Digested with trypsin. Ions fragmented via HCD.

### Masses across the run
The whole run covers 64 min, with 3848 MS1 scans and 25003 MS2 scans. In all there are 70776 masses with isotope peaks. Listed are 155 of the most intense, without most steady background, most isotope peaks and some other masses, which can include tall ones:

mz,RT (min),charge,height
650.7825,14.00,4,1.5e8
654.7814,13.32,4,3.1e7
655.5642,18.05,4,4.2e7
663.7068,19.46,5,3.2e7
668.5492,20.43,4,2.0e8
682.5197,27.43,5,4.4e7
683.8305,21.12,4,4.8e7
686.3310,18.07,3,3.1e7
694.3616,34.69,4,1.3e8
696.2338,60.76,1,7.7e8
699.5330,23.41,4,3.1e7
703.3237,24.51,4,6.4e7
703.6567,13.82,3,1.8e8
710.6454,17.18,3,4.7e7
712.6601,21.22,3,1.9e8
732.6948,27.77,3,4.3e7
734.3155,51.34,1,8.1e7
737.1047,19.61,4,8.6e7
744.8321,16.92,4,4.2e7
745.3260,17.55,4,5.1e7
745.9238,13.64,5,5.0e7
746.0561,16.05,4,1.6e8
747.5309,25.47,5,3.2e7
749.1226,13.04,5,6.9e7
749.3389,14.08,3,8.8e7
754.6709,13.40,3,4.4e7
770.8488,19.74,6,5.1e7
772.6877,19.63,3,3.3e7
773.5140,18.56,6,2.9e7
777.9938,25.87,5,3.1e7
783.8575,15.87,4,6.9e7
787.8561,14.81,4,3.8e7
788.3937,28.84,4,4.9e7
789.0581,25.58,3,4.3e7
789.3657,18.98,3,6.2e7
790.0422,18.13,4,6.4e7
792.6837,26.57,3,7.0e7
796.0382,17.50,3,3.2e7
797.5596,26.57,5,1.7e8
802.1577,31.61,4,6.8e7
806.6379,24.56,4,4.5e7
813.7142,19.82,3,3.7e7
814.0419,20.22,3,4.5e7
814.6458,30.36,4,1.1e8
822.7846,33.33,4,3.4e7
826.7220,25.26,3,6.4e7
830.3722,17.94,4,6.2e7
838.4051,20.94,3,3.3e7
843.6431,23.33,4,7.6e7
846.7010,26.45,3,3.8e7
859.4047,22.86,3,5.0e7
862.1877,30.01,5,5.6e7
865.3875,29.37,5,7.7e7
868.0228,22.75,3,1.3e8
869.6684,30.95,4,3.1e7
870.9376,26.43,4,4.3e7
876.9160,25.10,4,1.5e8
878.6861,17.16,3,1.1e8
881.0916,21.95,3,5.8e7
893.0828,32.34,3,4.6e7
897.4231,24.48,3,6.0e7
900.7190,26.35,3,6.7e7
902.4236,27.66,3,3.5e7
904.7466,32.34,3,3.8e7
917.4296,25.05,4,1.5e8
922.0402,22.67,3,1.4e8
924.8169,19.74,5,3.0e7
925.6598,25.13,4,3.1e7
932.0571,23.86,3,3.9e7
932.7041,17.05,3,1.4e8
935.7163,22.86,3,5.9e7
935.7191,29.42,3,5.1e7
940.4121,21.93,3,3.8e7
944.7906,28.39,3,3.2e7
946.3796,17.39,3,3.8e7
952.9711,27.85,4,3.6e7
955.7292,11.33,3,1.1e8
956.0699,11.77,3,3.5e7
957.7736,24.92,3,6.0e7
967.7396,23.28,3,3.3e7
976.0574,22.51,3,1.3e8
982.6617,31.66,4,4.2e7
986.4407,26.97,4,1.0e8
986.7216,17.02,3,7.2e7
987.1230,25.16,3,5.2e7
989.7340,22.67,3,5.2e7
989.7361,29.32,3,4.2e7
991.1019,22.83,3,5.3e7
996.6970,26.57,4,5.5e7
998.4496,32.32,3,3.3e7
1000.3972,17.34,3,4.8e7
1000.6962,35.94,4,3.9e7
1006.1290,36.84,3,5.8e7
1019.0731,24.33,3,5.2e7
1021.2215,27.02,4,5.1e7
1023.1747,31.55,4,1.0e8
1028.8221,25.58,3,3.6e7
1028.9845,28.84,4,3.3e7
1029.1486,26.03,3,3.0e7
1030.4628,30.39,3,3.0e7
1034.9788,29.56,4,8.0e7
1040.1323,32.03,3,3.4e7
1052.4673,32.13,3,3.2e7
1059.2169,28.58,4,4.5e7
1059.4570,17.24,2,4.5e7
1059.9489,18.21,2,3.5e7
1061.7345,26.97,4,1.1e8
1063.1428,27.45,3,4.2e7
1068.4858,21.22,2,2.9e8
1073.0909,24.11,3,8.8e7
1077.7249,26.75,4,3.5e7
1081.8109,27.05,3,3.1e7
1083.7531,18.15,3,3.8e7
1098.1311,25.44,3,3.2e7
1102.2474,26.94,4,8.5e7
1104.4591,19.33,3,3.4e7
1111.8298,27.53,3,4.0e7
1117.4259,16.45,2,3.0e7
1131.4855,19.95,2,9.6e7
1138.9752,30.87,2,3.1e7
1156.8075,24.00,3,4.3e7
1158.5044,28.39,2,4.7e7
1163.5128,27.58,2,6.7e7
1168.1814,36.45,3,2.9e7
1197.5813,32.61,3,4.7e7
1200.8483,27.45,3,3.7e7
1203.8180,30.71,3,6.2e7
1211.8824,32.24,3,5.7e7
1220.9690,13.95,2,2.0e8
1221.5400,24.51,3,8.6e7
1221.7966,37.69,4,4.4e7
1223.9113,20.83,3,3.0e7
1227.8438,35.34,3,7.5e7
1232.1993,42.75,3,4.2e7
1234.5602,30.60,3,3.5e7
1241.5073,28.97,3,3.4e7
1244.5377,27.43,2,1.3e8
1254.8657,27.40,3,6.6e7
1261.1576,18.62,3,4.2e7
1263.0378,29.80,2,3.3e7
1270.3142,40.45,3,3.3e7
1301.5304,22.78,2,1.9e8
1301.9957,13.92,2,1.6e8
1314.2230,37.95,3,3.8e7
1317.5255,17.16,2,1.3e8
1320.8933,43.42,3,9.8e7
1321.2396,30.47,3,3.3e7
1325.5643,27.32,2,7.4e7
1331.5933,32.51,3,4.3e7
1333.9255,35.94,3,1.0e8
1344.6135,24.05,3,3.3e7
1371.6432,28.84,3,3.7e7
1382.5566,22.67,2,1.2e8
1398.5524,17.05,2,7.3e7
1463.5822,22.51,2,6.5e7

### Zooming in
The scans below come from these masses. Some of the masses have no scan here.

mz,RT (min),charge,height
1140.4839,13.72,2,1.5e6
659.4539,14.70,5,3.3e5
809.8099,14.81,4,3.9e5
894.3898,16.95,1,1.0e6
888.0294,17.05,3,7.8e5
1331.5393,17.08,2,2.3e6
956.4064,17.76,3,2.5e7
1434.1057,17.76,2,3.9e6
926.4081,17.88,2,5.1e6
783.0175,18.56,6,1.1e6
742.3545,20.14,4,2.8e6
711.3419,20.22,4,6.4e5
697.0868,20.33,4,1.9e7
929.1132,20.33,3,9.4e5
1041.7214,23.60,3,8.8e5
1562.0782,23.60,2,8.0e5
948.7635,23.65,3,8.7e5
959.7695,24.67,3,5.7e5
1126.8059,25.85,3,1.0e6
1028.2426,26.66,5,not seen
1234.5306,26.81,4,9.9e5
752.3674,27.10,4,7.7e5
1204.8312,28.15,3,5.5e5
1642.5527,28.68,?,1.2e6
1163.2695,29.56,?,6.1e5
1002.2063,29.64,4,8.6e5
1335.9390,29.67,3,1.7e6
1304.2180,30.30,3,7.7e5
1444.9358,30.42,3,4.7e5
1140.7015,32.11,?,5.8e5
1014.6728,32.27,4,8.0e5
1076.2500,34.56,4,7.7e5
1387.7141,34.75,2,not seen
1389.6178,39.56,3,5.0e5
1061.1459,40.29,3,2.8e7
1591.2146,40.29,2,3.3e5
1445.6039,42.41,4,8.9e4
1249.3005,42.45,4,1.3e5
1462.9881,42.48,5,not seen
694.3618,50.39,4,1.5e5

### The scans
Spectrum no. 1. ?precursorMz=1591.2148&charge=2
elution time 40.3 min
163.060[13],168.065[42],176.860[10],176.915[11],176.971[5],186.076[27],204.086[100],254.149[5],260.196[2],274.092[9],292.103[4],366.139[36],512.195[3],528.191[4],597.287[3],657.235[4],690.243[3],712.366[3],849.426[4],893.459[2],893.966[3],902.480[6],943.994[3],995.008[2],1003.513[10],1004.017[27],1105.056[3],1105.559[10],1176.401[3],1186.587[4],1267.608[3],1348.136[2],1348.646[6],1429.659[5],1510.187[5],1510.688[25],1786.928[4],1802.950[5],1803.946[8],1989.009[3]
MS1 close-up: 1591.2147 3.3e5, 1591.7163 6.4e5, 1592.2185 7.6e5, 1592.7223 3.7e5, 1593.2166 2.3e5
First choice: LSALDNLLNHSSMFLK, glycosylated (about 1378 Da of glycan, composition uncertain)
Probability: 90%
Identified fragments:
* 168.065 = oxonium HexNAc-2H2O
* 186.076 = oxonium HexNAc-H2O
* 204.086 = oxonium HexNAc
* 254.149 = b3-H2O
* 260.196 = y2
* 366.139 = oxonium HexHexNAc
* 528.191 = oxonium Hex2HexNAc
* 597.287 = b6-NH3
* 712.366 = y6
* 849.426 = y7
* 1003.513 = Y1²⁺
* 1105.056 = Y2²⁺
* 1348.136 = Y5²⁺
* 1348.646 = Y5²⁺ isotope
* 1802.950 = Y0
* 1803.946 = Y0 isotope

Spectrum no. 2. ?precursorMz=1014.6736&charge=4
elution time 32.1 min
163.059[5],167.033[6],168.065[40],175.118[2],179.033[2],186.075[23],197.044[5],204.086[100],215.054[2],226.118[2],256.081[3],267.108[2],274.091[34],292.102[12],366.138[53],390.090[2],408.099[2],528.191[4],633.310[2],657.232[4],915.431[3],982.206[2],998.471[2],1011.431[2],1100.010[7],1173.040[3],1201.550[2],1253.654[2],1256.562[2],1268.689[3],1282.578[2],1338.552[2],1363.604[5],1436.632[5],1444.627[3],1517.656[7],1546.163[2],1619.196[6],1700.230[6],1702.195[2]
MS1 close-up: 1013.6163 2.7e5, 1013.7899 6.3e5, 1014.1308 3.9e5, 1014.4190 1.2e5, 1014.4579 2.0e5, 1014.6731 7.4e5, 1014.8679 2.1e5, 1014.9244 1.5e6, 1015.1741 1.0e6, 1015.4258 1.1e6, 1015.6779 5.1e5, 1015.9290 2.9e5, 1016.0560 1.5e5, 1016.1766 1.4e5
First choice: no confident match

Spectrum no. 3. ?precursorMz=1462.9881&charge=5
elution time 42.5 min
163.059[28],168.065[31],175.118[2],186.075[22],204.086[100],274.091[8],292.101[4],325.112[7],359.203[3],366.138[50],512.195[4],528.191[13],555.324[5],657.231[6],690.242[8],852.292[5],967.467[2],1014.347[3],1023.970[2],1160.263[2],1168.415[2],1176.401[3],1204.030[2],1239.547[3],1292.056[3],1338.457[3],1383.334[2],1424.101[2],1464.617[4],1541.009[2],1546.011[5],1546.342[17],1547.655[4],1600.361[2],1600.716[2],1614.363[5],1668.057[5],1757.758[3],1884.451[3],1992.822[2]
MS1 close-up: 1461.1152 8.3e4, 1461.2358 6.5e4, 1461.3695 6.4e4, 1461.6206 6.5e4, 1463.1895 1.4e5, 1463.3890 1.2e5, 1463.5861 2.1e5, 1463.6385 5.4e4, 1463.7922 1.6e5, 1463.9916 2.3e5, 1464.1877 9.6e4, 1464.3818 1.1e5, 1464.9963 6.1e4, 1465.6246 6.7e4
First choice: no reliable match

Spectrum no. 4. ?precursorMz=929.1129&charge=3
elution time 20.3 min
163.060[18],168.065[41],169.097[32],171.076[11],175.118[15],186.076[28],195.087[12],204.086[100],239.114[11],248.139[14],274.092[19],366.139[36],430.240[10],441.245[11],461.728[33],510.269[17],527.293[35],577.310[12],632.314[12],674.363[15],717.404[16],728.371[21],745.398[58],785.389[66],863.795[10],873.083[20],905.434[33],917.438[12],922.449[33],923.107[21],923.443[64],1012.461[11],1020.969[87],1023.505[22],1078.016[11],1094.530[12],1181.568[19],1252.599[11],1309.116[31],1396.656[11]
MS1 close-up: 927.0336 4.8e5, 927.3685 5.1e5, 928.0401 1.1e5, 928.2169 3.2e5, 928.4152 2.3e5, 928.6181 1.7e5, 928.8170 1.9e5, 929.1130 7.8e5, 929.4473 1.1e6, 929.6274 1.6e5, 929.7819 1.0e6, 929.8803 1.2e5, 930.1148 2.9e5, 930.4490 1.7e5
First choice: APPQTHLPSGASSGTGSASATHGGGSPPGTR
Probability: 90%
Identified fragments:
* 169.097 = b2
* 175.118 = y1
* 195.087 = internal HG
* 239.114 = internal TH
* 248.139 = b3-H2O
* 430.240 = y4
* 461.728 = y10²⁺
* 510.269 = y5-NH3
* 527.293 = y5
* 577.310 = internal PQTHL
* 632.314 = b6
* 674.363 = internal PPQTHL
* 717.404 = a7
* 728.371 = y8
* 745.398 = b7
* 785.389 = y9
* 873.083 = y29³⁺
* 905.434 = y30³⁺
* 922.449 = y10
* 923.107 = precursor-H2O³⁺
* 923.443 = precursor-NH3³⁺
* 1012.461 = y24-NH3²⁺
* 1020.969 = y24²⁺
* 1023.505 = y11
* 1094.530 = y12
* 1181.568 = y13
* 1252.599 = y14
* 1309.116 = y29²⁺
* 1396.656 = y16

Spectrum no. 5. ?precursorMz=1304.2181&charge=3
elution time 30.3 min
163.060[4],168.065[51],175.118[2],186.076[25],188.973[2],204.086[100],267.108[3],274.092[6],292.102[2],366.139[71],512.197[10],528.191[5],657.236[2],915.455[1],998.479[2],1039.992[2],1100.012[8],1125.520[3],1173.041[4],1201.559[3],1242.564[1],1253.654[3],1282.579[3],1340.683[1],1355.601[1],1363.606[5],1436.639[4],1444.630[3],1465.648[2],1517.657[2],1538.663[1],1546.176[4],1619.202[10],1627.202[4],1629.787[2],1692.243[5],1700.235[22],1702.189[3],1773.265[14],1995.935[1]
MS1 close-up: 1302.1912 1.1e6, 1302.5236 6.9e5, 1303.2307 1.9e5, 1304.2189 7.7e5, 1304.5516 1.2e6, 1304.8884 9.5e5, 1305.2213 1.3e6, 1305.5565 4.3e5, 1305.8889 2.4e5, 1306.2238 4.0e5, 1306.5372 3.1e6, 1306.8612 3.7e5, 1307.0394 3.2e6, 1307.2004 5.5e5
First choice: HENTSSSPIQYEFSLTR carrying about 1915 Da of N-glycan of unsettled composition
Probability: 90%
Identified fragments:
* 168.065 = oxonium HexNAc-2H2O
* 175.118 = y1
* 186.076 = oxonium HexNAc-H2O
* 204.086 = oxonium HexNAc
* 267.108 = b2
* 366.139 = oxonium HexHexNAc
* 512.197 = oxonium HexHexNAcFuc
* 528.191 = oxonium Hex2HexNAc
* 915.455 = y7
* 998.479 = Y0²⁺
* 1100.012 = Y1²⁺
* 1173.041 = Y1+Fuc²⁺
* 1201.559 = Y2²⁺
* 1253.654 = y10
* 1282.579 = Y3²⁺
* 1340.683 = y11
* 1363.606 = Y4²⁺
* 1444.630 = Y5²⁺
* 1995.935 = Y0

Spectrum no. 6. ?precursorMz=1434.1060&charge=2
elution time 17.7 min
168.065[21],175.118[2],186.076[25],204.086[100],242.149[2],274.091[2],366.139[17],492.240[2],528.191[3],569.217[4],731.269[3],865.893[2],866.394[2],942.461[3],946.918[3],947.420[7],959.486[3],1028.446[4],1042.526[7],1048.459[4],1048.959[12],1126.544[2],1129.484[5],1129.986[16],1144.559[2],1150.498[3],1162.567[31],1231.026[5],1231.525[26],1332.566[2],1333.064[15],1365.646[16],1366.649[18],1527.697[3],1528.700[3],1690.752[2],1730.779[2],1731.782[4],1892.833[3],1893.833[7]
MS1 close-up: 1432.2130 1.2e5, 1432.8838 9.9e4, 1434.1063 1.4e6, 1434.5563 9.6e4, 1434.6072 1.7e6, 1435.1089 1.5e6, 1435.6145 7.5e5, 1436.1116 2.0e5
First choice: LQLSNDN(HexNAc7Hex3)R
Probability: 90%
Identified fragments:
* 168.065 = oxonium HexNAc-2H2O
* 175.118 = y1
* 186.076 = oxonium HexNAc-H2O
* 204.086 = oxonium HexNAc
* 242.149 = b2
* 366.139 = oxonium HexHexNAc
* 528.191 = oxonium Hex2HexNAc
* 959.486 = Y0
* 1162.567 = Y1
* 1365.646 = Y2
* 1366.649 = Y2 isotope
* 1527.697 = Y3
* 1528.700 = Y3 isotope

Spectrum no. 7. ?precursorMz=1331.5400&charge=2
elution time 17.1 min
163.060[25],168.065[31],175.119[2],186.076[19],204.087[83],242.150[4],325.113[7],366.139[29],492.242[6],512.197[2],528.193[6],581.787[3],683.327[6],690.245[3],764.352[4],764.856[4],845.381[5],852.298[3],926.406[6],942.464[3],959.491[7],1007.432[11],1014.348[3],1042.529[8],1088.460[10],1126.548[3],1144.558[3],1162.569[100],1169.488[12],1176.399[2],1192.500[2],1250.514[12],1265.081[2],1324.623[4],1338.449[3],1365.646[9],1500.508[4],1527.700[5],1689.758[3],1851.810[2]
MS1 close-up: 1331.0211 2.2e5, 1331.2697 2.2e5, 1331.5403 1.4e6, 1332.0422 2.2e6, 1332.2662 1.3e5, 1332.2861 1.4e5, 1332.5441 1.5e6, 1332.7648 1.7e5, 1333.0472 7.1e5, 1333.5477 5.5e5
First choice: LQLSNDNR plus an N-glycan near 1703 Da; its composition is open
Probability: 90%
Identified fragments:
* 168.065 = oxonium HexNAc-2H2O
* 175.119 = y1
* 186.076 = oxonium HexNAc-H2O
* 204.087 = oxonium HexNAc
* 242.150 = b2
* 366.139 = oxonium HexHexNAc
* 528.193 = oxonium Hex2HexNAc
* 581.787 = Y1²⁺
* 683.327 = Y2²⁺
* 764.352 = Y3²⁺
* 764.856 = Y3²⁺ isotope
* 845.381 = Y4²⁺
* 926.406 = Y5²⁺
* 959.491 = Y0
* 1162.569 = Y1
* 1365.646 = Y2
* 1527.700 = Y3
* 1689.758 = Y4
* 1851.810 = Y5

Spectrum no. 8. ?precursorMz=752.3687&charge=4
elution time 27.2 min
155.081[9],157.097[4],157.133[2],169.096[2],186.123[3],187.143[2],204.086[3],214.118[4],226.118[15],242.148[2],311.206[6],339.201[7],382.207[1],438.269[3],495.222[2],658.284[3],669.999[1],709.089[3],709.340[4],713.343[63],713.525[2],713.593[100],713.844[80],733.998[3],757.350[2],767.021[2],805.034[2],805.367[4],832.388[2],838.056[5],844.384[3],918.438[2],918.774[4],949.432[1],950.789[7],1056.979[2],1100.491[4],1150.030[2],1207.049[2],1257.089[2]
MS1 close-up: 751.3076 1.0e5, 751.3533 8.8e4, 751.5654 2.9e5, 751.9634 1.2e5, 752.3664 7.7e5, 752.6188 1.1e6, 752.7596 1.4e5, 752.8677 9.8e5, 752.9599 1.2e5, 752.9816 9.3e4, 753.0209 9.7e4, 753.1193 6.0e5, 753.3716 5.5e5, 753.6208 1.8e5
First choice: GVPGAIVNVSSQC(cam)SQRAVTNHSVYC(cam)STK
Probability: 90%
Identified fragments:
* 157.097 = b2
* 382.207 = b5
* 495.222 = y4
* 658.284 = y5
* 713.343 = y26⁴⁺
* 713.593 = y26⁴⁺ isotope
* 713.844 = y26⁴⁺ 2nd isotope
* 733.998 = y19³⁺
* 757.350 = y6
* 767.021 = y20³⁺
* 805.034 = y21³⁺
* 805.367 = y21³⁺ isotope
* 838.056 = y22³⁺
* 844.384 = y7
* 918.438 = y25³⁺
* 918.774 = y25³⁺ isotope
* 949.432 = y16²⁺
* 950.789 = y26³⁺
* 1056.979 = y18²⁺
* 1100.491 = y19²⁺
* 1150.030 = y20²⁺
* 1207.049 = y21²⁺

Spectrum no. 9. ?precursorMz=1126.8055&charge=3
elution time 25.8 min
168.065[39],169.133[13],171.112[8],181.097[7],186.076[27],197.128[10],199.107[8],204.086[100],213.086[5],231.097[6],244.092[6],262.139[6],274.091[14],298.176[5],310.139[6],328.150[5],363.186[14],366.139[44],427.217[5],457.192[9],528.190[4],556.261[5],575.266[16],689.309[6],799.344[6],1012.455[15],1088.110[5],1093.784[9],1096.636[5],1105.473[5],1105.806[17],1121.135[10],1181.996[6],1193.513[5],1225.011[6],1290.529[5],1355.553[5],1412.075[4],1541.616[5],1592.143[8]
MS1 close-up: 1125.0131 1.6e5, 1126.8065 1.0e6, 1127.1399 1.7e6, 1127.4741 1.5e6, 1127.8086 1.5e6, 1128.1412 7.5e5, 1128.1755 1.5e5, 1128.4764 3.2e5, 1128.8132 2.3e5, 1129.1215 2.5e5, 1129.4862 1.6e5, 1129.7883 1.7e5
First choice: VPTEENEMSSEADM(ox)EC(cam)LNQRPPENPDTDK
Probability: 85%
Next best: VPTEENEM(ox)SSEADMEC(cam)LNQRPPENPDTDK, probability 5%
Identified fragments under the best match:
* 169.133 = a2
* 197.128 = b2
* 231.097 = y4-NH3²⁺
* 262.139 = y2
* 298.176 = b3
* 310.139 = internal PTE-H2O
* 328.150 = internal PTE
* 363.186 = y3
* 427.217 = b4
* 457.192 = internal PTEE
* 556.261 = b5
* 575.266 = y5
* 689.309 = y6
* 799.344 = b7
* 1012.455 = y9
* 1093.784 = y28³⁺
* 1105.473 = precursor-CH4SO³⁺
* 1105.806 = precursor-CH4SO³⁺ isotope
* 1121.135 = precursor-NH3³⁺
* 1225.011 = y21²⁺
* 1290.529 = y22²⁺
* 1412.075 = y24²⁺

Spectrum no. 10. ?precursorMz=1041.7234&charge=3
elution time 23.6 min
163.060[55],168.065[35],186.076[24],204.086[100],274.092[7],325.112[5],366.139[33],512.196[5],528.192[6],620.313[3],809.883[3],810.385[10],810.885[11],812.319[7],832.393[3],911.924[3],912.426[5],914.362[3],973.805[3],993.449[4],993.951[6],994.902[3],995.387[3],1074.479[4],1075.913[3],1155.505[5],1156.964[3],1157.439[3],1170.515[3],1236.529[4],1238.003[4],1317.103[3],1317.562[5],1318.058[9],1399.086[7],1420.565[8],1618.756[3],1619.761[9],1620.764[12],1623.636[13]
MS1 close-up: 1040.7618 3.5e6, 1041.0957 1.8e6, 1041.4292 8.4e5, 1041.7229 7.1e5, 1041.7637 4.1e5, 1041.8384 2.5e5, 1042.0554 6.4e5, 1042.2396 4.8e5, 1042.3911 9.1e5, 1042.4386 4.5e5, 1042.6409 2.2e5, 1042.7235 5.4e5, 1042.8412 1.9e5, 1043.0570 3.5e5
First choice: none found

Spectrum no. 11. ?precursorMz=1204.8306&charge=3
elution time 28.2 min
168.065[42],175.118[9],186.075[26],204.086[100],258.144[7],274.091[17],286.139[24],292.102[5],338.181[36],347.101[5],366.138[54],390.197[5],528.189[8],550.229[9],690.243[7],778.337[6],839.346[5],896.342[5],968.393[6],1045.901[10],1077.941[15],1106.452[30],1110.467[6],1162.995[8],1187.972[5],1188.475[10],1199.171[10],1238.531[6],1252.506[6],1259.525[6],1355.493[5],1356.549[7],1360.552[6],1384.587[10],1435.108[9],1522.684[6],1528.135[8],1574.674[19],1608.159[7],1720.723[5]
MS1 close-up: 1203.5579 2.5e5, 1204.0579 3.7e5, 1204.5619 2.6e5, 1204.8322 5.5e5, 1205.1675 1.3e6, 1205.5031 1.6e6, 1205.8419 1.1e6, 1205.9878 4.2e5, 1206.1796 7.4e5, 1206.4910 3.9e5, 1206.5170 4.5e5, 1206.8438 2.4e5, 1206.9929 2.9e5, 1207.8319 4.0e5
First choice: AESC(cam)TPSYTLQGQVSSGTSSTQC(cam)C(cam)QEDLC(cam)NEK
Probability: 90%
Identified fragments:
* 258.144 = y2-H2O
* 390.197 = y3
* 550.229 = y4
* 778.337 = y6
* 896.342 = b8
* 1045.901 = y18²⁺
* 1110.467 = b10
* 1187.972 = y21²⁺
* 1188.475 = y21²⁺ isotope
* 1238.531 = b11
* 1355.493 = y10
* 1522.684 = b14
* 1574.674 = y28-NH3²⁺

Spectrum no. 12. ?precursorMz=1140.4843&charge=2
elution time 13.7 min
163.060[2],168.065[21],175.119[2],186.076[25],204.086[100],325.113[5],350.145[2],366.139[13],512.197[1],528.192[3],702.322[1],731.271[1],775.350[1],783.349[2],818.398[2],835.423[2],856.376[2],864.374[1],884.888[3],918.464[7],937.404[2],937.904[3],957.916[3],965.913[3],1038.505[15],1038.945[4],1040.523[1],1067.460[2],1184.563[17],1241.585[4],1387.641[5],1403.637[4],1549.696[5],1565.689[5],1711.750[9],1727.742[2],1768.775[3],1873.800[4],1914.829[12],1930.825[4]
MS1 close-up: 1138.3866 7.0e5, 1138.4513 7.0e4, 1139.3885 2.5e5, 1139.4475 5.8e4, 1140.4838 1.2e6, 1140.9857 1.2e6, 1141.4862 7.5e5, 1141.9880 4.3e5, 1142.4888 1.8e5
First choice: no reliable match

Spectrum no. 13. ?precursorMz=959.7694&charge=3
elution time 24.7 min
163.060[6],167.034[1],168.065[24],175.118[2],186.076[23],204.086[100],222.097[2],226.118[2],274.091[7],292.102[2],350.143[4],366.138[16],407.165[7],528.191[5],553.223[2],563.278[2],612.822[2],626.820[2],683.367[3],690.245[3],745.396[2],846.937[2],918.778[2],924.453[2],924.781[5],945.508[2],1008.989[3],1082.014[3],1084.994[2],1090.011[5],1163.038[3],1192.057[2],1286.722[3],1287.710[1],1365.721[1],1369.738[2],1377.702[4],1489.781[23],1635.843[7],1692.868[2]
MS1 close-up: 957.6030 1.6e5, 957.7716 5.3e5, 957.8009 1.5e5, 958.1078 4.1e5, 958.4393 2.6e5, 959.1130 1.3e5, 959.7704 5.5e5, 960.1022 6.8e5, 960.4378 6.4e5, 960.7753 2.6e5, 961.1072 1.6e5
First choice: unidentified

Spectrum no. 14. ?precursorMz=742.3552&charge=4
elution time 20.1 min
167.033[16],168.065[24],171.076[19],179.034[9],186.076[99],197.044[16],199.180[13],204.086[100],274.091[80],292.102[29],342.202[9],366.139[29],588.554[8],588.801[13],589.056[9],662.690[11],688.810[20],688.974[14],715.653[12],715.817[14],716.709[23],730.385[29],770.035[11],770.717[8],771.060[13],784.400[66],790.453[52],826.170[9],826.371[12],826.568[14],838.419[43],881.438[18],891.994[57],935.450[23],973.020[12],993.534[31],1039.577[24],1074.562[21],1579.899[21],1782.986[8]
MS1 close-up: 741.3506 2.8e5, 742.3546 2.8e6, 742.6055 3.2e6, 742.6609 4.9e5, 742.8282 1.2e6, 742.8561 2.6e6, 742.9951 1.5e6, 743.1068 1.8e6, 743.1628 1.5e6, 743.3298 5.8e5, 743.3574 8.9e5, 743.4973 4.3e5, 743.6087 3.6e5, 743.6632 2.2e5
First choice: none found

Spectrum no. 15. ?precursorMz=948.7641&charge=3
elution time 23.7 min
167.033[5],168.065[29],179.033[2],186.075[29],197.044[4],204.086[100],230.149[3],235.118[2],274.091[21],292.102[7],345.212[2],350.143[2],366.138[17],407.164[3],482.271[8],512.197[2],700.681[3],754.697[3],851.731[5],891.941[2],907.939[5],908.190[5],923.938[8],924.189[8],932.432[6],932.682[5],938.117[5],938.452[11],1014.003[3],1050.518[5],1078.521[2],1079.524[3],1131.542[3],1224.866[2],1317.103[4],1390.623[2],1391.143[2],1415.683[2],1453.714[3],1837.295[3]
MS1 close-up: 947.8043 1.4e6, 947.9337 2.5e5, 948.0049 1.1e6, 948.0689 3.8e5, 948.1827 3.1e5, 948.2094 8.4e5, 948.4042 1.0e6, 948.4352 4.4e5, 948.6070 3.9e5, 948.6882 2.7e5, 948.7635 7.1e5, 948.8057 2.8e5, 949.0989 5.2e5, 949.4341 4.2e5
First choice: none found

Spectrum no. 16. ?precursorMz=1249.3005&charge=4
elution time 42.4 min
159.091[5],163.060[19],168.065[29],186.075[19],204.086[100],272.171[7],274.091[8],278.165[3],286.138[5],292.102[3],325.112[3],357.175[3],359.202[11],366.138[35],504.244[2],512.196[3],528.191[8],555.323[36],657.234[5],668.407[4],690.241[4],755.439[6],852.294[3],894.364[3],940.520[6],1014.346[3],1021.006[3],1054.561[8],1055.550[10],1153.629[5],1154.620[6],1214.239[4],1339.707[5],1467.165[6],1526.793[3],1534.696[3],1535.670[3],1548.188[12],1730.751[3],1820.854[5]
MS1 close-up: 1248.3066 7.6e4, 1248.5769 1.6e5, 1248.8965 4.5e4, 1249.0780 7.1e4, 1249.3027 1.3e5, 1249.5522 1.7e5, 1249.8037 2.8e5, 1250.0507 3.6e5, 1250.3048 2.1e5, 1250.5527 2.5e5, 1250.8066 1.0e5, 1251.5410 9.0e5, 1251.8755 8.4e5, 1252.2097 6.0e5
First choice: unidentified

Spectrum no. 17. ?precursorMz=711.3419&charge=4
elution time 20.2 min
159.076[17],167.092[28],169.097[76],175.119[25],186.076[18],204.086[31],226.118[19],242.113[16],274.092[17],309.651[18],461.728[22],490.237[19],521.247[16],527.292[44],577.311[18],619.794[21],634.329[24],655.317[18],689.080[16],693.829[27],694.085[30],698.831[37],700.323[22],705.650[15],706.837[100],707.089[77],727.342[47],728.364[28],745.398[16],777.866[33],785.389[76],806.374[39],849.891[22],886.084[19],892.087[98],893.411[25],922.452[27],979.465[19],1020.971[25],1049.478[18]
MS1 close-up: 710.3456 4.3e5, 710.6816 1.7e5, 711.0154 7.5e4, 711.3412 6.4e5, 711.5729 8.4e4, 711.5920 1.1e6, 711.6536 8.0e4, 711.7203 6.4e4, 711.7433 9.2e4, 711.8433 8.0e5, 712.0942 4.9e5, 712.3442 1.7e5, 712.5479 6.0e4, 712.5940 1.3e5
Relative to scan 4, the neutral mass is about 57.02 Da heavier. Shared peaks include scan 4's b2, b7, y1, y5, y8 and y9. Moved by the same mass, divided by the ion's charge: scan 4's y10 to 979.465, y10²⁺ to 490.237, y24²⁺ to 1049.478, y29³⁺ to 892.087.
First choice: APPQTHLPSGASSGTGSASATH(cam)GGGSPPGTR
Probability: 70%
Identified fragments:
* 159.076 = internal AS
* 169.097 = b2
* 175.119 = y1
* 226.118 = internal PQ
* 242.113 = internal PSG
* 490.237 = y10²⁺
* 527.292 = y5
* 577.311 = internal PQTHL
* 619.794 = y13²⁺
* 655.317 = y14²⁺
* 698.831 = y15²⁺
* 706.837 = precursor-H2O⁴⁺
* 707.089 = precursor-NH3⁴⁺
* 727.342 = y16²⁺
* 728.364 = y8
* 745.398 = b7
* 777.866 = y17²⁺
* 785.389 = y9
* 806.374 = y18²⁺
* 849.891 = y19²⁺
* 892.087 = y29³⁺
* 893.411 = y20²⁺
* 979.465 = y10
* 1020.971 = b22-NH3²⁺
* 1049.478 = y24²⁺

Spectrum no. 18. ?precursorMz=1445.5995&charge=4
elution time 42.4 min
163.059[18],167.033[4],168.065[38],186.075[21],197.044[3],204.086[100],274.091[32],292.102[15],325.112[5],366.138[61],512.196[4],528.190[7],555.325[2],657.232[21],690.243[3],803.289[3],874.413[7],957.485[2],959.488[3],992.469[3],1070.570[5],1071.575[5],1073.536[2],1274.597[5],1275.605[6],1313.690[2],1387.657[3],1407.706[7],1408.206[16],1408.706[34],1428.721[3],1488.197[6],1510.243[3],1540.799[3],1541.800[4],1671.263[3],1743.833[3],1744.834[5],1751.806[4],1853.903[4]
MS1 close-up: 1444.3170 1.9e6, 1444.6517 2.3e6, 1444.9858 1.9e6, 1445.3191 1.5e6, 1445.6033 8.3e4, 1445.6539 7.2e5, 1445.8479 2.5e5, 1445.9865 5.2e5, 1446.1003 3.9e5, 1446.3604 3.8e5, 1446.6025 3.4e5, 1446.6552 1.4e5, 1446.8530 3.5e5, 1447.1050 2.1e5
First choice: unidentified

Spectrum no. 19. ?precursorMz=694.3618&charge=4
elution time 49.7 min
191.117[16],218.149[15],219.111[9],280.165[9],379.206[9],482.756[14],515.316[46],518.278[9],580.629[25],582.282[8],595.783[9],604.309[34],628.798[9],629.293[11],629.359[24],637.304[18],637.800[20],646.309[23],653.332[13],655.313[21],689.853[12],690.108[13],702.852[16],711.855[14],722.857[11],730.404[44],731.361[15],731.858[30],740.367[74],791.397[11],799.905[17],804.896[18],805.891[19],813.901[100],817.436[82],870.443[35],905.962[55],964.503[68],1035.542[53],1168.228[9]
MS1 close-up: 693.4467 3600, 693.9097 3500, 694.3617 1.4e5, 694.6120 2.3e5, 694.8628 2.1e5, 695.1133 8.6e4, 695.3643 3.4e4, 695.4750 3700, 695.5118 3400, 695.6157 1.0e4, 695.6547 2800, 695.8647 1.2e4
First choice: QLHYVGHSQGTTIGFIAFSTNPSLAK
Probability: 90%
Identified fragments:
* 191.117 = internal AF-CO
* 218.149 = y2
* 219.111 = internal AF
* 379.206 = b3
* 482.756 = y9²⁺
* 515.316 = y5
* 518.278 = y10²⁺
* 580.629 = b16³⁺
* 595.783 = b11-H2O²⁺
* 604.309 = b17³⁺
* 629.359 = y6
* 646.309 = b12-H2O²⁺
* 653.332 = b18³⁺
* 655.313 = b12²⁺
* 689.853 = precursor-H2O⁴⁺
* 690.108 = precursor-NH3⁴⁺
* 702.852 = b13-H2O²⁺
* 711.855 = b13²⁺
* 730.404 = y7
* 731.361 = b14-H2O²⁺
* 731.858 = b14-NH3²⁺
* 740.367 = b14²⁺
* 804.896 = b15-H2O²⁺
* 813.901 = b15²⁺
* 817.436 = y8
* 870.443 = b16²⁺
* 905.962 = b17²⁺
* 964.503 = y9
* 1035.542 = y10

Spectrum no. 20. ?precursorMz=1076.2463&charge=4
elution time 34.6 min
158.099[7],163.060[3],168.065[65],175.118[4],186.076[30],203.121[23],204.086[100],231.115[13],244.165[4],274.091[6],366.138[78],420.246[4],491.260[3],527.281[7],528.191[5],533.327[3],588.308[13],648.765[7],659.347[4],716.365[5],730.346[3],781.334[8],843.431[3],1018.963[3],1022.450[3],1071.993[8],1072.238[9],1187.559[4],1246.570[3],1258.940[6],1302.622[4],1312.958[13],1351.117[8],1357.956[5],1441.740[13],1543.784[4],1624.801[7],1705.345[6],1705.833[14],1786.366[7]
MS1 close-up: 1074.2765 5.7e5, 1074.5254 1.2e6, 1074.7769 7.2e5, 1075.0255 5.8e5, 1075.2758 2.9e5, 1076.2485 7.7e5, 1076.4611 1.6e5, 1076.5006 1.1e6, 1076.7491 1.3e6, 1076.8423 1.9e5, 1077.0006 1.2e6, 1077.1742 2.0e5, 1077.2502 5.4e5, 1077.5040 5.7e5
First choice: no confident match

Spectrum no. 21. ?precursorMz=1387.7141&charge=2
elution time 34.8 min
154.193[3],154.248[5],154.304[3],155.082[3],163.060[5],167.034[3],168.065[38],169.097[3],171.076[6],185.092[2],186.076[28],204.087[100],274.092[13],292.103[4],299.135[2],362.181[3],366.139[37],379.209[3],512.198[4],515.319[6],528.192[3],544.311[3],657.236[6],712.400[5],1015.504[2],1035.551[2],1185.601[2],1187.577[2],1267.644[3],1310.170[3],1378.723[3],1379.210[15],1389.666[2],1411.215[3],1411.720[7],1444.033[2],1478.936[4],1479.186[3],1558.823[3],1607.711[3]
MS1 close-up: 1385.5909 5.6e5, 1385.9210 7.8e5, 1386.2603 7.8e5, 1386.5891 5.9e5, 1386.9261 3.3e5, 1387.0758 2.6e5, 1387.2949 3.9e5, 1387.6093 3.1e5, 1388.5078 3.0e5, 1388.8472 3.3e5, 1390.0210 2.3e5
The same neutral mass as scan 19, in a different charge state, but 15 min earlier. Recurring here: scan 19's b3, y5 and y10.
First choice: QLHYVGHSQGTTIGFIAFSTNPSLAK
Probability: 60%
Identified fragments:
* 362.181 = b3-NH3
* 379.209 = b3
* 515.319 = y5
* 712.400 = y7-H2O
* 1035.551 = y10
* 1378.723 = precursor-H2O²⁺
* 1379.210 = precursor-NH3²⁺

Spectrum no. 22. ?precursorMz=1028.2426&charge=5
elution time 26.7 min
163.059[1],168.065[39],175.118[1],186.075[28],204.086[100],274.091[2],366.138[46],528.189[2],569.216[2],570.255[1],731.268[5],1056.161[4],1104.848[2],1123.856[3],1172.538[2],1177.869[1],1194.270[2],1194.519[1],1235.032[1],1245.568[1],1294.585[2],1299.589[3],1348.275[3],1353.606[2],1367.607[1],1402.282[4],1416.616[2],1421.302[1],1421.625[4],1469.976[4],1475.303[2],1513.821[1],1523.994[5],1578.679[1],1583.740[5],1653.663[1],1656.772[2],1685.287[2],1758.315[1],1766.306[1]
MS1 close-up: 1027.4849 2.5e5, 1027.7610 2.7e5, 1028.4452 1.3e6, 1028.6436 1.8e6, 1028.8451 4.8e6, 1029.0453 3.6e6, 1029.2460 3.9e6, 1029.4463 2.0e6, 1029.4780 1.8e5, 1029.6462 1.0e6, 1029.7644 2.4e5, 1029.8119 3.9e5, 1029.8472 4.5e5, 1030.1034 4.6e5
First choice: not identified

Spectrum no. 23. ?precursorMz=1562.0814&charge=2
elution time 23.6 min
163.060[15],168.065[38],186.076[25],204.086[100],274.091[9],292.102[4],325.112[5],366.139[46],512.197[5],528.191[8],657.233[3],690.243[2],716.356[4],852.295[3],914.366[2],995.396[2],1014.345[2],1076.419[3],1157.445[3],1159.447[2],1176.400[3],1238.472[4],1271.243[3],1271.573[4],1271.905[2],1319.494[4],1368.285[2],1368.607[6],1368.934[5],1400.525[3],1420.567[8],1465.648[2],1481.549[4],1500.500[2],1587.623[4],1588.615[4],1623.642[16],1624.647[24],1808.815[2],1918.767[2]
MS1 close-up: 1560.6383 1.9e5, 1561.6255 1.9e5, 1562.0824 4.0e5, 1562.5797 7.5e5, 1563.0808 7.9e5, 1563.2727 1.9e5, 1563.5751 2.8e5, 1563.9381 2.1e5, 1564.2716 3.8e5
First choice: not identified

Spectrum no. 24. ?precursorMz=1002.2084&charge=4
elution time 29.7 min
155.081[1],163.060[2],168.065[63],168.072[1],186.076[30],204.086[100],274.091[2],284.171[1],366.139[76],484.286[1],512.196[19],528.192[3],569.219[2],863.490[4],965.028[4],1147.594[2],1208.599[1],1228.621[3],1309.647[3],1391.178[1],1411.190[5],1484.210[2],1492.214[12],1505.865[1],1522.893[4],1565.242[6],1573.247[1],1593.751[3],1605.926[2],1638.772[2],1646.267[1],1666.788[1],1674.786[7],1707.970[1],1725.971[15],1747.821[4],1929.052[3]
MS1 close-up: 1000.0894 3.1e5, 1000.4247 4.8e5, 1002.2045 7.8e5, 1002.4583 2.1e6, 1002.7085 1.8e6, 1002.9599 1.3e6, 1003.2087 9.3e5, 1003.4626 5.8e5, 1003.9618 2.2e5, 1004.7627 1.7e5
First choice: none found

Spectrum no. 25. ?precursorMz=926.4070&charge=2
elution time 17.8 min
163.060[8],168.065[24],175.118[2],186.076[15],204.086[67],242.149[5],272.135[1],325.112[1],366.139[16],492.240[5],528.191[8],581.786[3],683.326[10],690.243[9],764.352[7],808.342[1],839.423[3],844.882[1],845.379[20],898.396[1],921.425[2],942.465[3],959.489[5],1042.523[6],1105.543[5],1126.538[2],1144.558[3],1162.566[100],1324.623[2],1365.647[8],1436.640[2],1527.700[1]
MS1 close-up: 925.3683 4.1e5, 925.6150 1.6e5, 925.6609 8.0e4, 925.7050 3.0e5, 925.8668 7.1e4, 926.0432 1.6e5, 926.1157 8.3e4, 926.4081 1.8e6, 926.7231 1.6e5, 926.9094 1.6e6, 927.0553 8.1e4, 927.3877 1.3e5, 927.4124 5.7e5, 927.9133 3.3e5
First choice: LQLSNDN(HexNAc2Hex3)R
Probability: 90%
Identified fragments:
* 168.065 = oxonium HexNAc-2H2O
* 175.118 = y1
* 186.076 = oxonium HexNAc-H2O
* 204.086 = oxonium HexNAc
* 242.149 = b2
* 272.135 = y2-NH3
* 366.139 = oxonium HexHexNAc
* 528.191 = oxonium Hex2HexNAc
* 581.786 = Y1²⁺
* 683.326 = Y2²⁺
* 764.352 = Y3²⁺
* 845.379 = Y4²⁺
* 959.489 = Y0
* 1162.566 = Y1
* 1365.647 = Y2
* 1527.700 = Y3

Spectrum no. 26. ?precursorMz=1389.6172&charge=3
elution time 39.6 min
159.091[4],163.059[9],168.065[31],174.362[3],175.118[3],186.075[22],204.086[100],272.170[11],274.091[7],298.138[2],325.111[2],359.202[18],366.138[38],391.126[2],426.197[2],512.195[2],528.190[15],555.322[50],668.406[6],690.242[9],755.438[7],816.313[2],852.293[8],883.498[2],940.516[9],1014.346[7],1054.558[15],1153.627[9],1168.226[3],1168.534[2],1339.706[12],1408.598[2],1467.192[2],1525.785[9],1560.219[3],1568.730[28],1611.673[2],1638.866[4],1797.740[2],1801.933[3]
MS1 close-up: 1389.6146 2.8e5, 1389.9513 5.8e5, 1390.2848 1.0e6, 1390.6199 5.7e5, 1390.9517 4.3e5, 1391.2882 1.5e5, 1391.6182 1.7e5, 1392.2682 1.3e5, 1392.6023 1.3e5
First choice: unknown

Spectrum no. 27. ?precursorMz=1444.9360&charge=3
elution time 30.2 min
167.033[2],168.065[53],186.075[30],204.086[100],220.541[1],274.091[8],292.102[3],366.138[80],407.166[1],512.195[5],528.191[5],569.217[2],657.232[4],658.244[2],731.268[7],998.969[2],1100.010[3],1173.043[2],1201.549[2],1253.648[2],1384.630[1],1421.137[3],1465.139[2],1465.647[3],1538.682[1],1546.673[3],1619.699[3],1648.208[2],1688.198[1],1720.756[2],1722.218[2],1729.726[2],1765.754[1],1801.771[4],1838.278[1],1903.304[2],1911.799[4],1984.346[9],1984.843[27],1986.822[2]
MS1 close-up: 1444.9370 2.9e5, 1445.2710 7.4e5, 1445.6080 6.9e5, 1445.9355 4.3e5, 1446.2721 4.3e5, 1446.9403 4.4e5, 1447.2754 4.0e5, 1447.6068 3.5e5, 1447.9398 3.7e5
First choice: no reliable match

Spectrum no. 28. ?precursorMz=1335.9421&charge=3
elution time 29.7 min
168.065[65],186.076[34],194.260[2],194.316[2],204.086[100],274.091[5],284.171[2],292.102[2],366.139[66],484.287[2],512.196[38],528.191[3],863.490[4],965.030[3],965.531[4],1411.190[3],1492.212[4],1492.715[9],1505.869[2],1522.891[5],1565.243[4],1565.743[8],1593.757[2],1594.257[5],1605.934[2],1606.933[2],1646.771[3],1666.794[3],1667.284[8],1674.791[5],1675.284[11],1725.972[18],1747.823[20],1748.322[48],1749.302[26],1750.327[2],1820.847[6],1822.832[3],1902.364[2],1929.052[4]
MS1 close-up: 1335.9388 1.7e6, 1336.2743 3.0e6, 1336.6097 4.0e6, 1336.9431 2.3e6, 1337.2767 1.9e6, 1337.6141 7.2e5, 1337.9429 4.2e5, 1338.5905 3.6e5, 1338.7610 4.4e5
First choice: unassigned

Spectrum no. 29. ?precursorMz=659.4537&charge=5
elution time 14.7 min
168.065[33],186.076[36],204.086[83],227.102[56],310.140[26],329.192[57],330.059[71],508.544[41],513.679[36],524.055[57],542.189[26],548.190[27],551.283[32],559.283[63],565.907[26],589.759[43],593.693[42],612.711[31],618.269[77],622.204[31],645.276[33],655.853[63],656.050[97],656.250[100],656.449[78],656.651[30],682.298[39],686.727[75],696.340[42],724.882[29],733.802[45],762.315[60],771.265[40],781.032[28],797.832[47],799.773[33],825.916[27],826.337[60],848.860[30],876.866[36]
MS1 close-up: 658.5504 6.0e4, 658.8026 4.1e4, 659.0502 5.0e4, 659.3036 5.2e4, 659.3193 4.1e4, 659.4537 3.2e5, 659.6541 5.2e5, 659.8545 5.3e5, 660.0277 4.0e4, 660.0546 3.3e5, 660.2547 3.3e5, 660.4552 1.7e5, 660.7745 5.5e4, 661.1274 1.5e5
First choice: C(cam)SC(cam)HGHSEAC(cam)EPETGAC(cam)QGC(cam)QH(cam)HTEGPR
Probability: 15%
Next best: C(cam)SC(cam)HGH(cam)SEAC(cam)EPETGAC(cam)QGC(cam)QHHTEGPR, probability 10%; C(cam)SC(cam)H(cam)GHSEAC(cam)EPETGAC(cam)QGC(cam)QHHTEGPR, probability 10%
Identified fragments under the best match:
* 227.102 = internal EP
* 329.192 = y3
* 508.544 = y12³⁺
* 513.679 = b9²⁺
* 548.190 = b14³⁺
* 559.283 = y5
* 589.759 = y9²⁺
* 593.693 = b10²⁺
* 618.269 = y10²⁺
* 655.853 = precursor-H2O⁵⁺
* 656.050 = precursor-NH3⁵⁺
* 656.250 = precursor-NH3⁵⁺ isotope
* 656.449 = precursor-NH3⁵⁺ 2nd isotope
* 656.651 = precursor-NH3⁵⁺ 3rd isotope
* 682.298 = y11²⁺
* 696.340 = y6
* 762.315 = y12²⁺
* 771.265 = b13²⁺
* 797.832 = y13²⁺
* 826.337 = y14²⁺
* 876.866 = y15²⁺

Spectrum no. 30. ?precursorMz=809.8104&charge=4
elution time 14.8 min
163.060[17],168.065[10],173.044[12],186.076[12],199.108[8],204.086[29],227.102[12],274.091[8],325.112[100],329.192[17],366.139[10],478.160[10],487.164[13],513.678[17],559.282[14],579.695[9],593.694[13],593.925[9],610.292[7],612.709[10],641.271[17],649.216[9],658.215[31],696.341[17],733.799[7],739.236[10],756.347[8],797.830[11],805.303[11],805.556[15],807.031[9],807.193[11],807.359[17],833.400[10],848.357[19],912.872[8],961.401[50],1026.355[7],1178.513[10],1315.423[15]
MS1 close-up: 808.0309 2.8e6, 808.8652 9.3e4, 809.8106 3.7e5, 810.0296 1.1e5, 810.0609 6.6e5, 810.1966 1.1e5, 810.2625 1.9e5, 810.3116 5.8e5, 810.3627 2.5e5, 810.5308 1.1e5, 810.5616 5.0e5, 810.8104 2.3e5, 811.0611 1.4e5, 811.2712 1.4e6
First choice: C(cam)SC(cam)HGHSEAC(cam)EPETGAC(cam)QGC(cam)QHHTEGPR
Probability: 99%
Identified fragments:
* 199.108 = internal EP-CO
* 227.102 = internal EP
* 329.192 = y3
* 478.160 = b8²⁺
* 513.678 = b9²⁺
* 559.282 = y5
* 593.694 = b10²⁺
* 641.271 = y17³⁺
* 649.216 = b11-H2O²⁺
* 658.215 = b11²⁺
* 696.341 = y6
* 733.799 = y12²⁺
* 739.236 = b6
* 797.830 = y14²⁺
* 805.303 = precursor-H2O⁴⁺
* 805.556 = precursor-NH3⁴⁺
* 833.400 = y7
* 848.357 = y15²⁺
* 912.872 = y16²⁺
* 961.401 = y17²⁺
* 1026.355 = b9
* 1178.513 = y10
* 1315.423 = b11

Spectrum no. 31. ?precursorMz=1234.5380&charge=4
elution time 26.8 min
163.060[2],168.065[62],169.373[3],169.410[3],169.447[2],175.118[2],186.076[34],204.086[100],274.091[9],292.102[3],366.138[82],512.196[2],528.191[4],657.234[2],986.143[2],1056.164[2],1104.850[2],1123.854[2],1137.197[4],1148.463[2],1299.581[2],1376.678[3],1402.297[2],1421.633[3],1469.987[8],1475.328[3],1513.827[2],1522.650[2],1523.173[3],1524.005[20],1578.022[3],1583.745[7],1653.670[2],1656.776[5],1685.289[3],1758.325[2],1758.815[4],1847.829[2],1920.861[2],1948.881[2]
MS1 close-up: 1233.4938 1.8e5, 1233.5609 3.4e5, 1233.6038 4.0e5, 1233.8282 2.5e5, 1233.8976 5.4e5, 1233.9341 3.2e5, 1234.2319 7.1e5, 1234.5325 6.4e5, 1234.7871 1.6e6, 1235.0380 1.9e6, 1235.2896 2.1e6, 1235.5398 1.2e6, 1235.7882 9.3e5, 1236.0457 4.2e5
First choice: no reliable match

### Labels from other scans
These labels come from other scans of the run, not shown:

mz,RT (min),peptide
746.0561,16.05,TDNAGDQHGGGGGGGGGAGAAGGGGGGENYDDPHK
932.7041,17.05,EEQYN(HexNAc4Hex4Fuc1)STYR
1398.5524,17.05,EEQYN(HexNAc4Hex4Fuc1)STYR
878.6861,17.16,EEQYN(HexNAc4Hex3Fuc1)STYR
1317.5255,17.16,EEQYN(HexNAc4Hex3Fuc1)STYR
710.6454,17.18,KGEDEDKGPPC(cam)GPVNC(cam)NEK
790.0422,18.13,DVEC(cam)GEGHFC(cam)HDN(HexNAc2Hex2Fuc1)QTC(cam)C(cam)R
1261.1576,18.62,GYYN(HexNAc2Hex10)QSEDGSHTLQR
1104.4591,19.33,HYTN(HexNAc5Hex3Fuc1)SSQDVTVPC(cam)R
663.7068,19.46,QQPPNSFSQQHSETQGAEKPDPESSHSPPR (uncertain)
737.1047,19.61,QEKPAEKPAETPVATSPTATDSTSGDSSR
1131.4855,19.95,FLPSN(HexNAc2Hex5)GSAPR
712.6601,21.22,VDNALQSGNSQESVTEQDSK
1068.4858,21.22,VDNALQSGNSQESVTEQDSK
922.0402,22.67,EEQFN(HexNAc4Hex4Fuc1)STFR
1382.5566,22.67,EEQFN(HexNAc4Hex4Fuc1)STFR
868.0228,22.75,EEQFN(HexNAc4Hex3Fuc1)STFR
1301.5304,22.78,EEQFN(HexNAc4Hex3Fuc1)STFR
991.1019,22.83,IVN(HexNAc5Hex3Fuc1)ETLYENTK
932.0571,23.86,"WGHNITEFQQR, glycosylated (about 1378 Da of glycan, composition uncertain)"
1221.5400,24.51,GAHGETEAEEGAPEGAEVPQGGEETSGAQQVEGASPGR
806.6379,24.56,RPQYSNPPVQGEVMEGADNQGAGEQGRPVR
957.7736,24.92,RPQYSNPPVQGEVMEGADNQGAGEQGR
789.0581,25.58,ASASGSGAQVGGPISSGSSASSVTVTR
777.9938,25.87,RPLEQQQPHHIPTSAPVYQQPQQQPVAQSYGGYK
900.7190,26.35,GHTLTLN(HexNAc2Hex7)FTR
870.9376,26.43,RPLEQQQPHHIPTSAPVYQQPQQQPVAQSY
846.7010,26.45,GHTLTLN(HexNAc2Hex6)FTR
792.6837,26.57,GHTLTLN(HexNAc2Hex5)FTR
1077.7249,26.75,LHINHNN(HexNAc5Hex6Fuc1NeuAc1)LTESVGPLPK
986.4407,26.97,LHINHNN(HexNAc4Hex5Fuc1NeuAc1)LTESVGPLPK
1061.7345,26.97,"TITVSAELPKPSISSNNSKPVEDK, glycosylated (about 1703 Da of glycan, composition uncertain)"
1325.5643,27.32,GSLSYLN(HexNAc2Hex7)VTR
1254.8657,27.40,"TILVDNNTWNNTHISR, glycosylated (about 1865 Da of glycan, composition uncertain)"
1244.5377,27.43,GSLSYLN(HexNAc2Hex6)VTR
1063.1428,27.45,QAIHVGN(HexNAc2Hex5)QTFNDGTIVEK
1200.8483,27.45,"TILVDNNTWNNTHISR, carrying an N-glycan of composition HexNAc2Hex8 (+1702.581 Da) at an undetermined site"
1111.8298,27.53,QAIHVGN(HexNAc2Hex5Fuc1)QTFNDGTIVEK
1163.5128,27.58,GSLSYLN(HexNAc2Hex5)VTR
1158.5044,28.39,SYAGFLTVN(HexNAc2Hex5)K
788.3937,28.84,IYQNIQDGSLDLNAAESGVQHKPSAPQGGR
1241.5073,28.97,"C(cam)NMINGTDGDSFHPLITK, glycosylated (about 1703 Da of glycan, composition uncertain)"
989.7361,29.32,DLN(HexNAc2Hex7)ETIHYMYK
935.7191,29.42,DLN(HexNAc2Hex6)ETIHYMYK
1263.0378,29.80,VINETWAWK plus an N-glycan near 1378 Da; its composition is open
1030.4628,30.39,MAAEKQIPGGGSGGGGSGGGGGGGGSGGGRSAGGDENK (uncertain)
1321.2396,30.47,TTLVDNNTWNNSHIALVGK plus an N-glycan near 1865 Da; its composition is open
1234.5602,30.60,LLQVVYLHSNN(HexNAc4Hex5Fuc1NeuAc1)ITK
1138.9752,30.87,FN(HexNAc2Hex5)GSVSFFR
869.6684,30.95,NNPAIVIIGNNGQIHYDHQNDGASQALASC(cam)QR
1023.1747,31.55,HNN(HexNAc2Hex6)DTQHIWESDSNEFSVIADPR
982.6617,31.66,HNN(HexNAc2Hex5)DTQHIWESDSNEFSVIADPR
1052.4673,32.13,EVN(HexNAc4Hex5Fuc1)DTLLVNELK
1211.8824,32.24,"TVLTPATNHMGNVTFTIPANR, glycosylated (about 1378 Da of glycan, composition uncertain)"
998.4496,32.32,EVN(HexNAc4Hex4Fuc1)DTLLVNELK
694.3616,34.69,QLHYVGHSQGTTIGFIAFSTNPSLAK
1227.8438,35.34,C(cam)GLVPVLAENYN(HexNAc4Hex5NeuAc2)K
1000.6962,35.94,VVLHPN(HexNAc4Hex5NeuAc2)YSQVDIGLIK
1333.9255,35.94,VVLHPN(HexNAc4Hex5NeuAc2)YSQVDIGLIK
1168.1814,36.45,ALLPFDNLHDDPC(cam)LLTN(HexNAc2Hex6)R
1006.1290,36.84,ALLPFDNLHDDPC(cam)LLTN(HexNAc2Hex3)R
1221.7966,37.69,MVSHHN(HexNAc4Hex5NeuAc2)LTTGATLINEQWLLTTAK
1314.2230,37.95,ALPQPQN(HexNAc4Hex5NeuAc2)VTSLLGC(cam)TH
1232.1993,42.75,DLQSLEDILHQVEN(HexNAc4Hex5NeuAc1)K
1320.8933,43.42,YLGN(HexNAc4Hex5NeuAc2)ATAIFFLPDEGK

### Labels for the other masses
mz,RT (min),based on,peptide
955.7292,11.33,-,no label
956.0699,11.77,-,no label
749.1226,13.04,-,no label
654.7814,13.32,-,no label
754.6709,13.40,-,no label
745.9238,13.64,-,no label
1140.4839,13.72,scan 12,no label
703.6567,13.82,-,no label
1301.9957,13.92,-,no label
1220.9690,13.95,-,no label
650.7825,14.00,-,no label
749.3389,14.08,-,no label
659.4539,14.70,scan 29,C(cam)SC(cam)HGHSEAC(cam)EPETGAC(cam)QGC(cam)QH(cam)HTEGPR (only a guess)
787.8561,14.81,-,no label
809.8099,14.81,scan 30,C(cam)SC(cam)HGHSEAC(cam)EPETGAC(cam)QGC(cam)QHHTEGPR
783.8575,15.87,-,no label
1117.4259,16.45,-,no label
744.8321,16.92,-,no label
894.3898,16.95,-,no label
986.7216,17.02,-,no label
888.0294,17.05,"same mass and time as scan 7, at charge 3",LQLSNDNR plus an N-glycan near 1703 Da; its composition is open
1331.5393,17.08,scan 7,"LQLSNDNR with an N-glycan of about 1703 Da, composition not settled"
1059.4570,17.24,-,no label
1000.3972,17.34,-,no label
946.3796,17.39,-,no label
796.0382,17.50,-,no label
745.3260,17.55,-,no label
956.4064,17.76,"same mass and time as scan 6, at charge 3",LQLSNDN(HexNAc7Hex3)R
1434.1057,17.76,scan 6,LQLSNDN(HexNAc7Hex3)R
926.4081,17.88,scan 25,LQLSNDN(HexNAc2Hex3)R
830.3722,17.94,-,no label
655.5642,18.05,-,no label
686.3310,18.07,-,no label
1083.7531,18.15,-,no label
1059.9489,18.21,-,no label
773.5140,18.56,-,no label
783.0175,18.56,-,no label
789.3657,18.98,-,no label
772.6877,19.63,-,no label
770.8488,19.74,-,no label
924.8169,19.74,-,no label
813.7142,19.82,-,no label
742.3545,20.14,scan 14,no label
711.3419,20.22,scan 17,APPQTHLPSGASSGTGSASATH(cam)GGGSPPGTR (uncertain)
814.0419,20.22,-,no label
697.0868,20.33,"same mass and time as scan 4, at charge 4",APPQTHLPSGASSGTGSASATHGGGSPPGTR
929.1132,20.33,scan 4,APPQTHLPSGASSGTGSASATHGGGSPPGTR
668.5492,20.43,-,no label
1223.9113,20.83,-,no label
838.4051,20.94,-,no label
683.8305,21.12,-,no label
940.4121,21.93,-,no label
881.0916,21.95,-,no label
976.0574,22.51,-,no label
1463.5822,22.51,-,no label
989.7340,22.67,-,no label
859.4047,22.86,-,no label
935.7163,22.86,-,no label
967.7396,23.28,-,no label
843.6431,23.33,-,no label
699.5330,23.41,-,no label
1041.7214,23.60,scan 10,no label
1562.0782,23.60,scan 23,no label
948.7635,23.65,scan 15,no label
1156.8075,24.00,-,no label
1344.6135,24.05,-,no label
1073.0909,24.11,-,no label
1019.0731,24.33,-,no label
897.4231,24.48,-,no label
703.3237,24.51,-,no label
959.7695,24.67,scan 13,no label
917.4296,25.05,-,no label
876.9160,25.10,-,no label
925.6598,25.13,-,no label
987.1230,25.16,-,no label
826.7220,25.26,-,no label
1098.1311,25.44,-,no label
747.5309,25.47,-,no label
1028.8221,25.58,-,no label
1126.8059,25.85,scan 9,VPTEENEMSSEADM(ox)EC(cam)LNQRPPENPDTDK (site uncertain)
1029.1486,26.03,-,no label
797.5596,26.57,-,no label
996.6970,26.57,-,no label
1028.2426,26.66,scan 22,no label
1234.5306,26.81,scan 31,no label
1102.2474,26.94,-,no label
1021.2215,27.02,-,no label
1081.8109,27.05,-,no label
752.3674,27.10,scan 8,GVPGAIVNVSSQC(cam)SQRAVTNHSVYC(cam)STK
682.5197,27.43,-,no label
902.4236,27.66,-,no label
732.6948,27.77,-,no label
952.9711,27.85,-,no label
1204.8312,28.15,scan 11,AESC(cam)TPSYTLQGQVSSGTSSTQC(cam)C(cam)QEDLC(cam)NEK
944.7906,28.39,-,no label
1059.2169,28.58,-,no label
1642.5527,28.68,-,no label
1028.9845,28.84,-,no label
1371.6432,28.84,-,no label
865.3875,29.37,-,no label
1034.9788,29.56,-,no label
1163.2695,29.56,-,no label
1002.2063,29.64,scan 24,no label
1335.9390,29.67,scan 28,no label
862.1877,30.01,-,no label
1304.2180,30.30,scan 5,HENTSSSPIQYEFSLTR plus an N-glycan near 1915 Da; its composition is open
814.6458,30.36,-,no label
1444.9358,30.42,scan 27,no label
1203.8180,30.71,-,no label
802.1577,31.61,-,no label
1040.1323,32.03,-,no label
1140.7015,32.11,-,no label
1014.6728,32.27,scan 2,no label
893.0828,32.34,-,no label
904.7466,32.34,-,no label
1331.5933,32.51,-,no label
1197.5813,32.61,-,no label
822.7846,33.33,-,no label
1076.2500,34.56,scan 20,no label
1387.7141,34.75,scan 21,QLHYVGHSQGTTIGFIAFSTNPSLAK (uncertain)
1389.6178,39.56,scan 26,no label
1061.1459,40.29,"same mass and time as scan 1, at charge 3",LSALDNLLNHSSMFLK carrying about 1378 Da of N-glycan of unsettled composition
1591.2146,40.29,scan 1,"LSALDNLLNHSSMFLK with an N-glycan of about 1378 Da, composition not settled"
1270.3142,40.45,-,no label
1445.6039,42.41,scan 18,no label
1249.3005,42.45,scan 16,no label
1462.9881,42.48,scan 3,no label
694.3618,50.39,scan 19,QLHYVGHSQGTTIGFIAFSTNPSLAK
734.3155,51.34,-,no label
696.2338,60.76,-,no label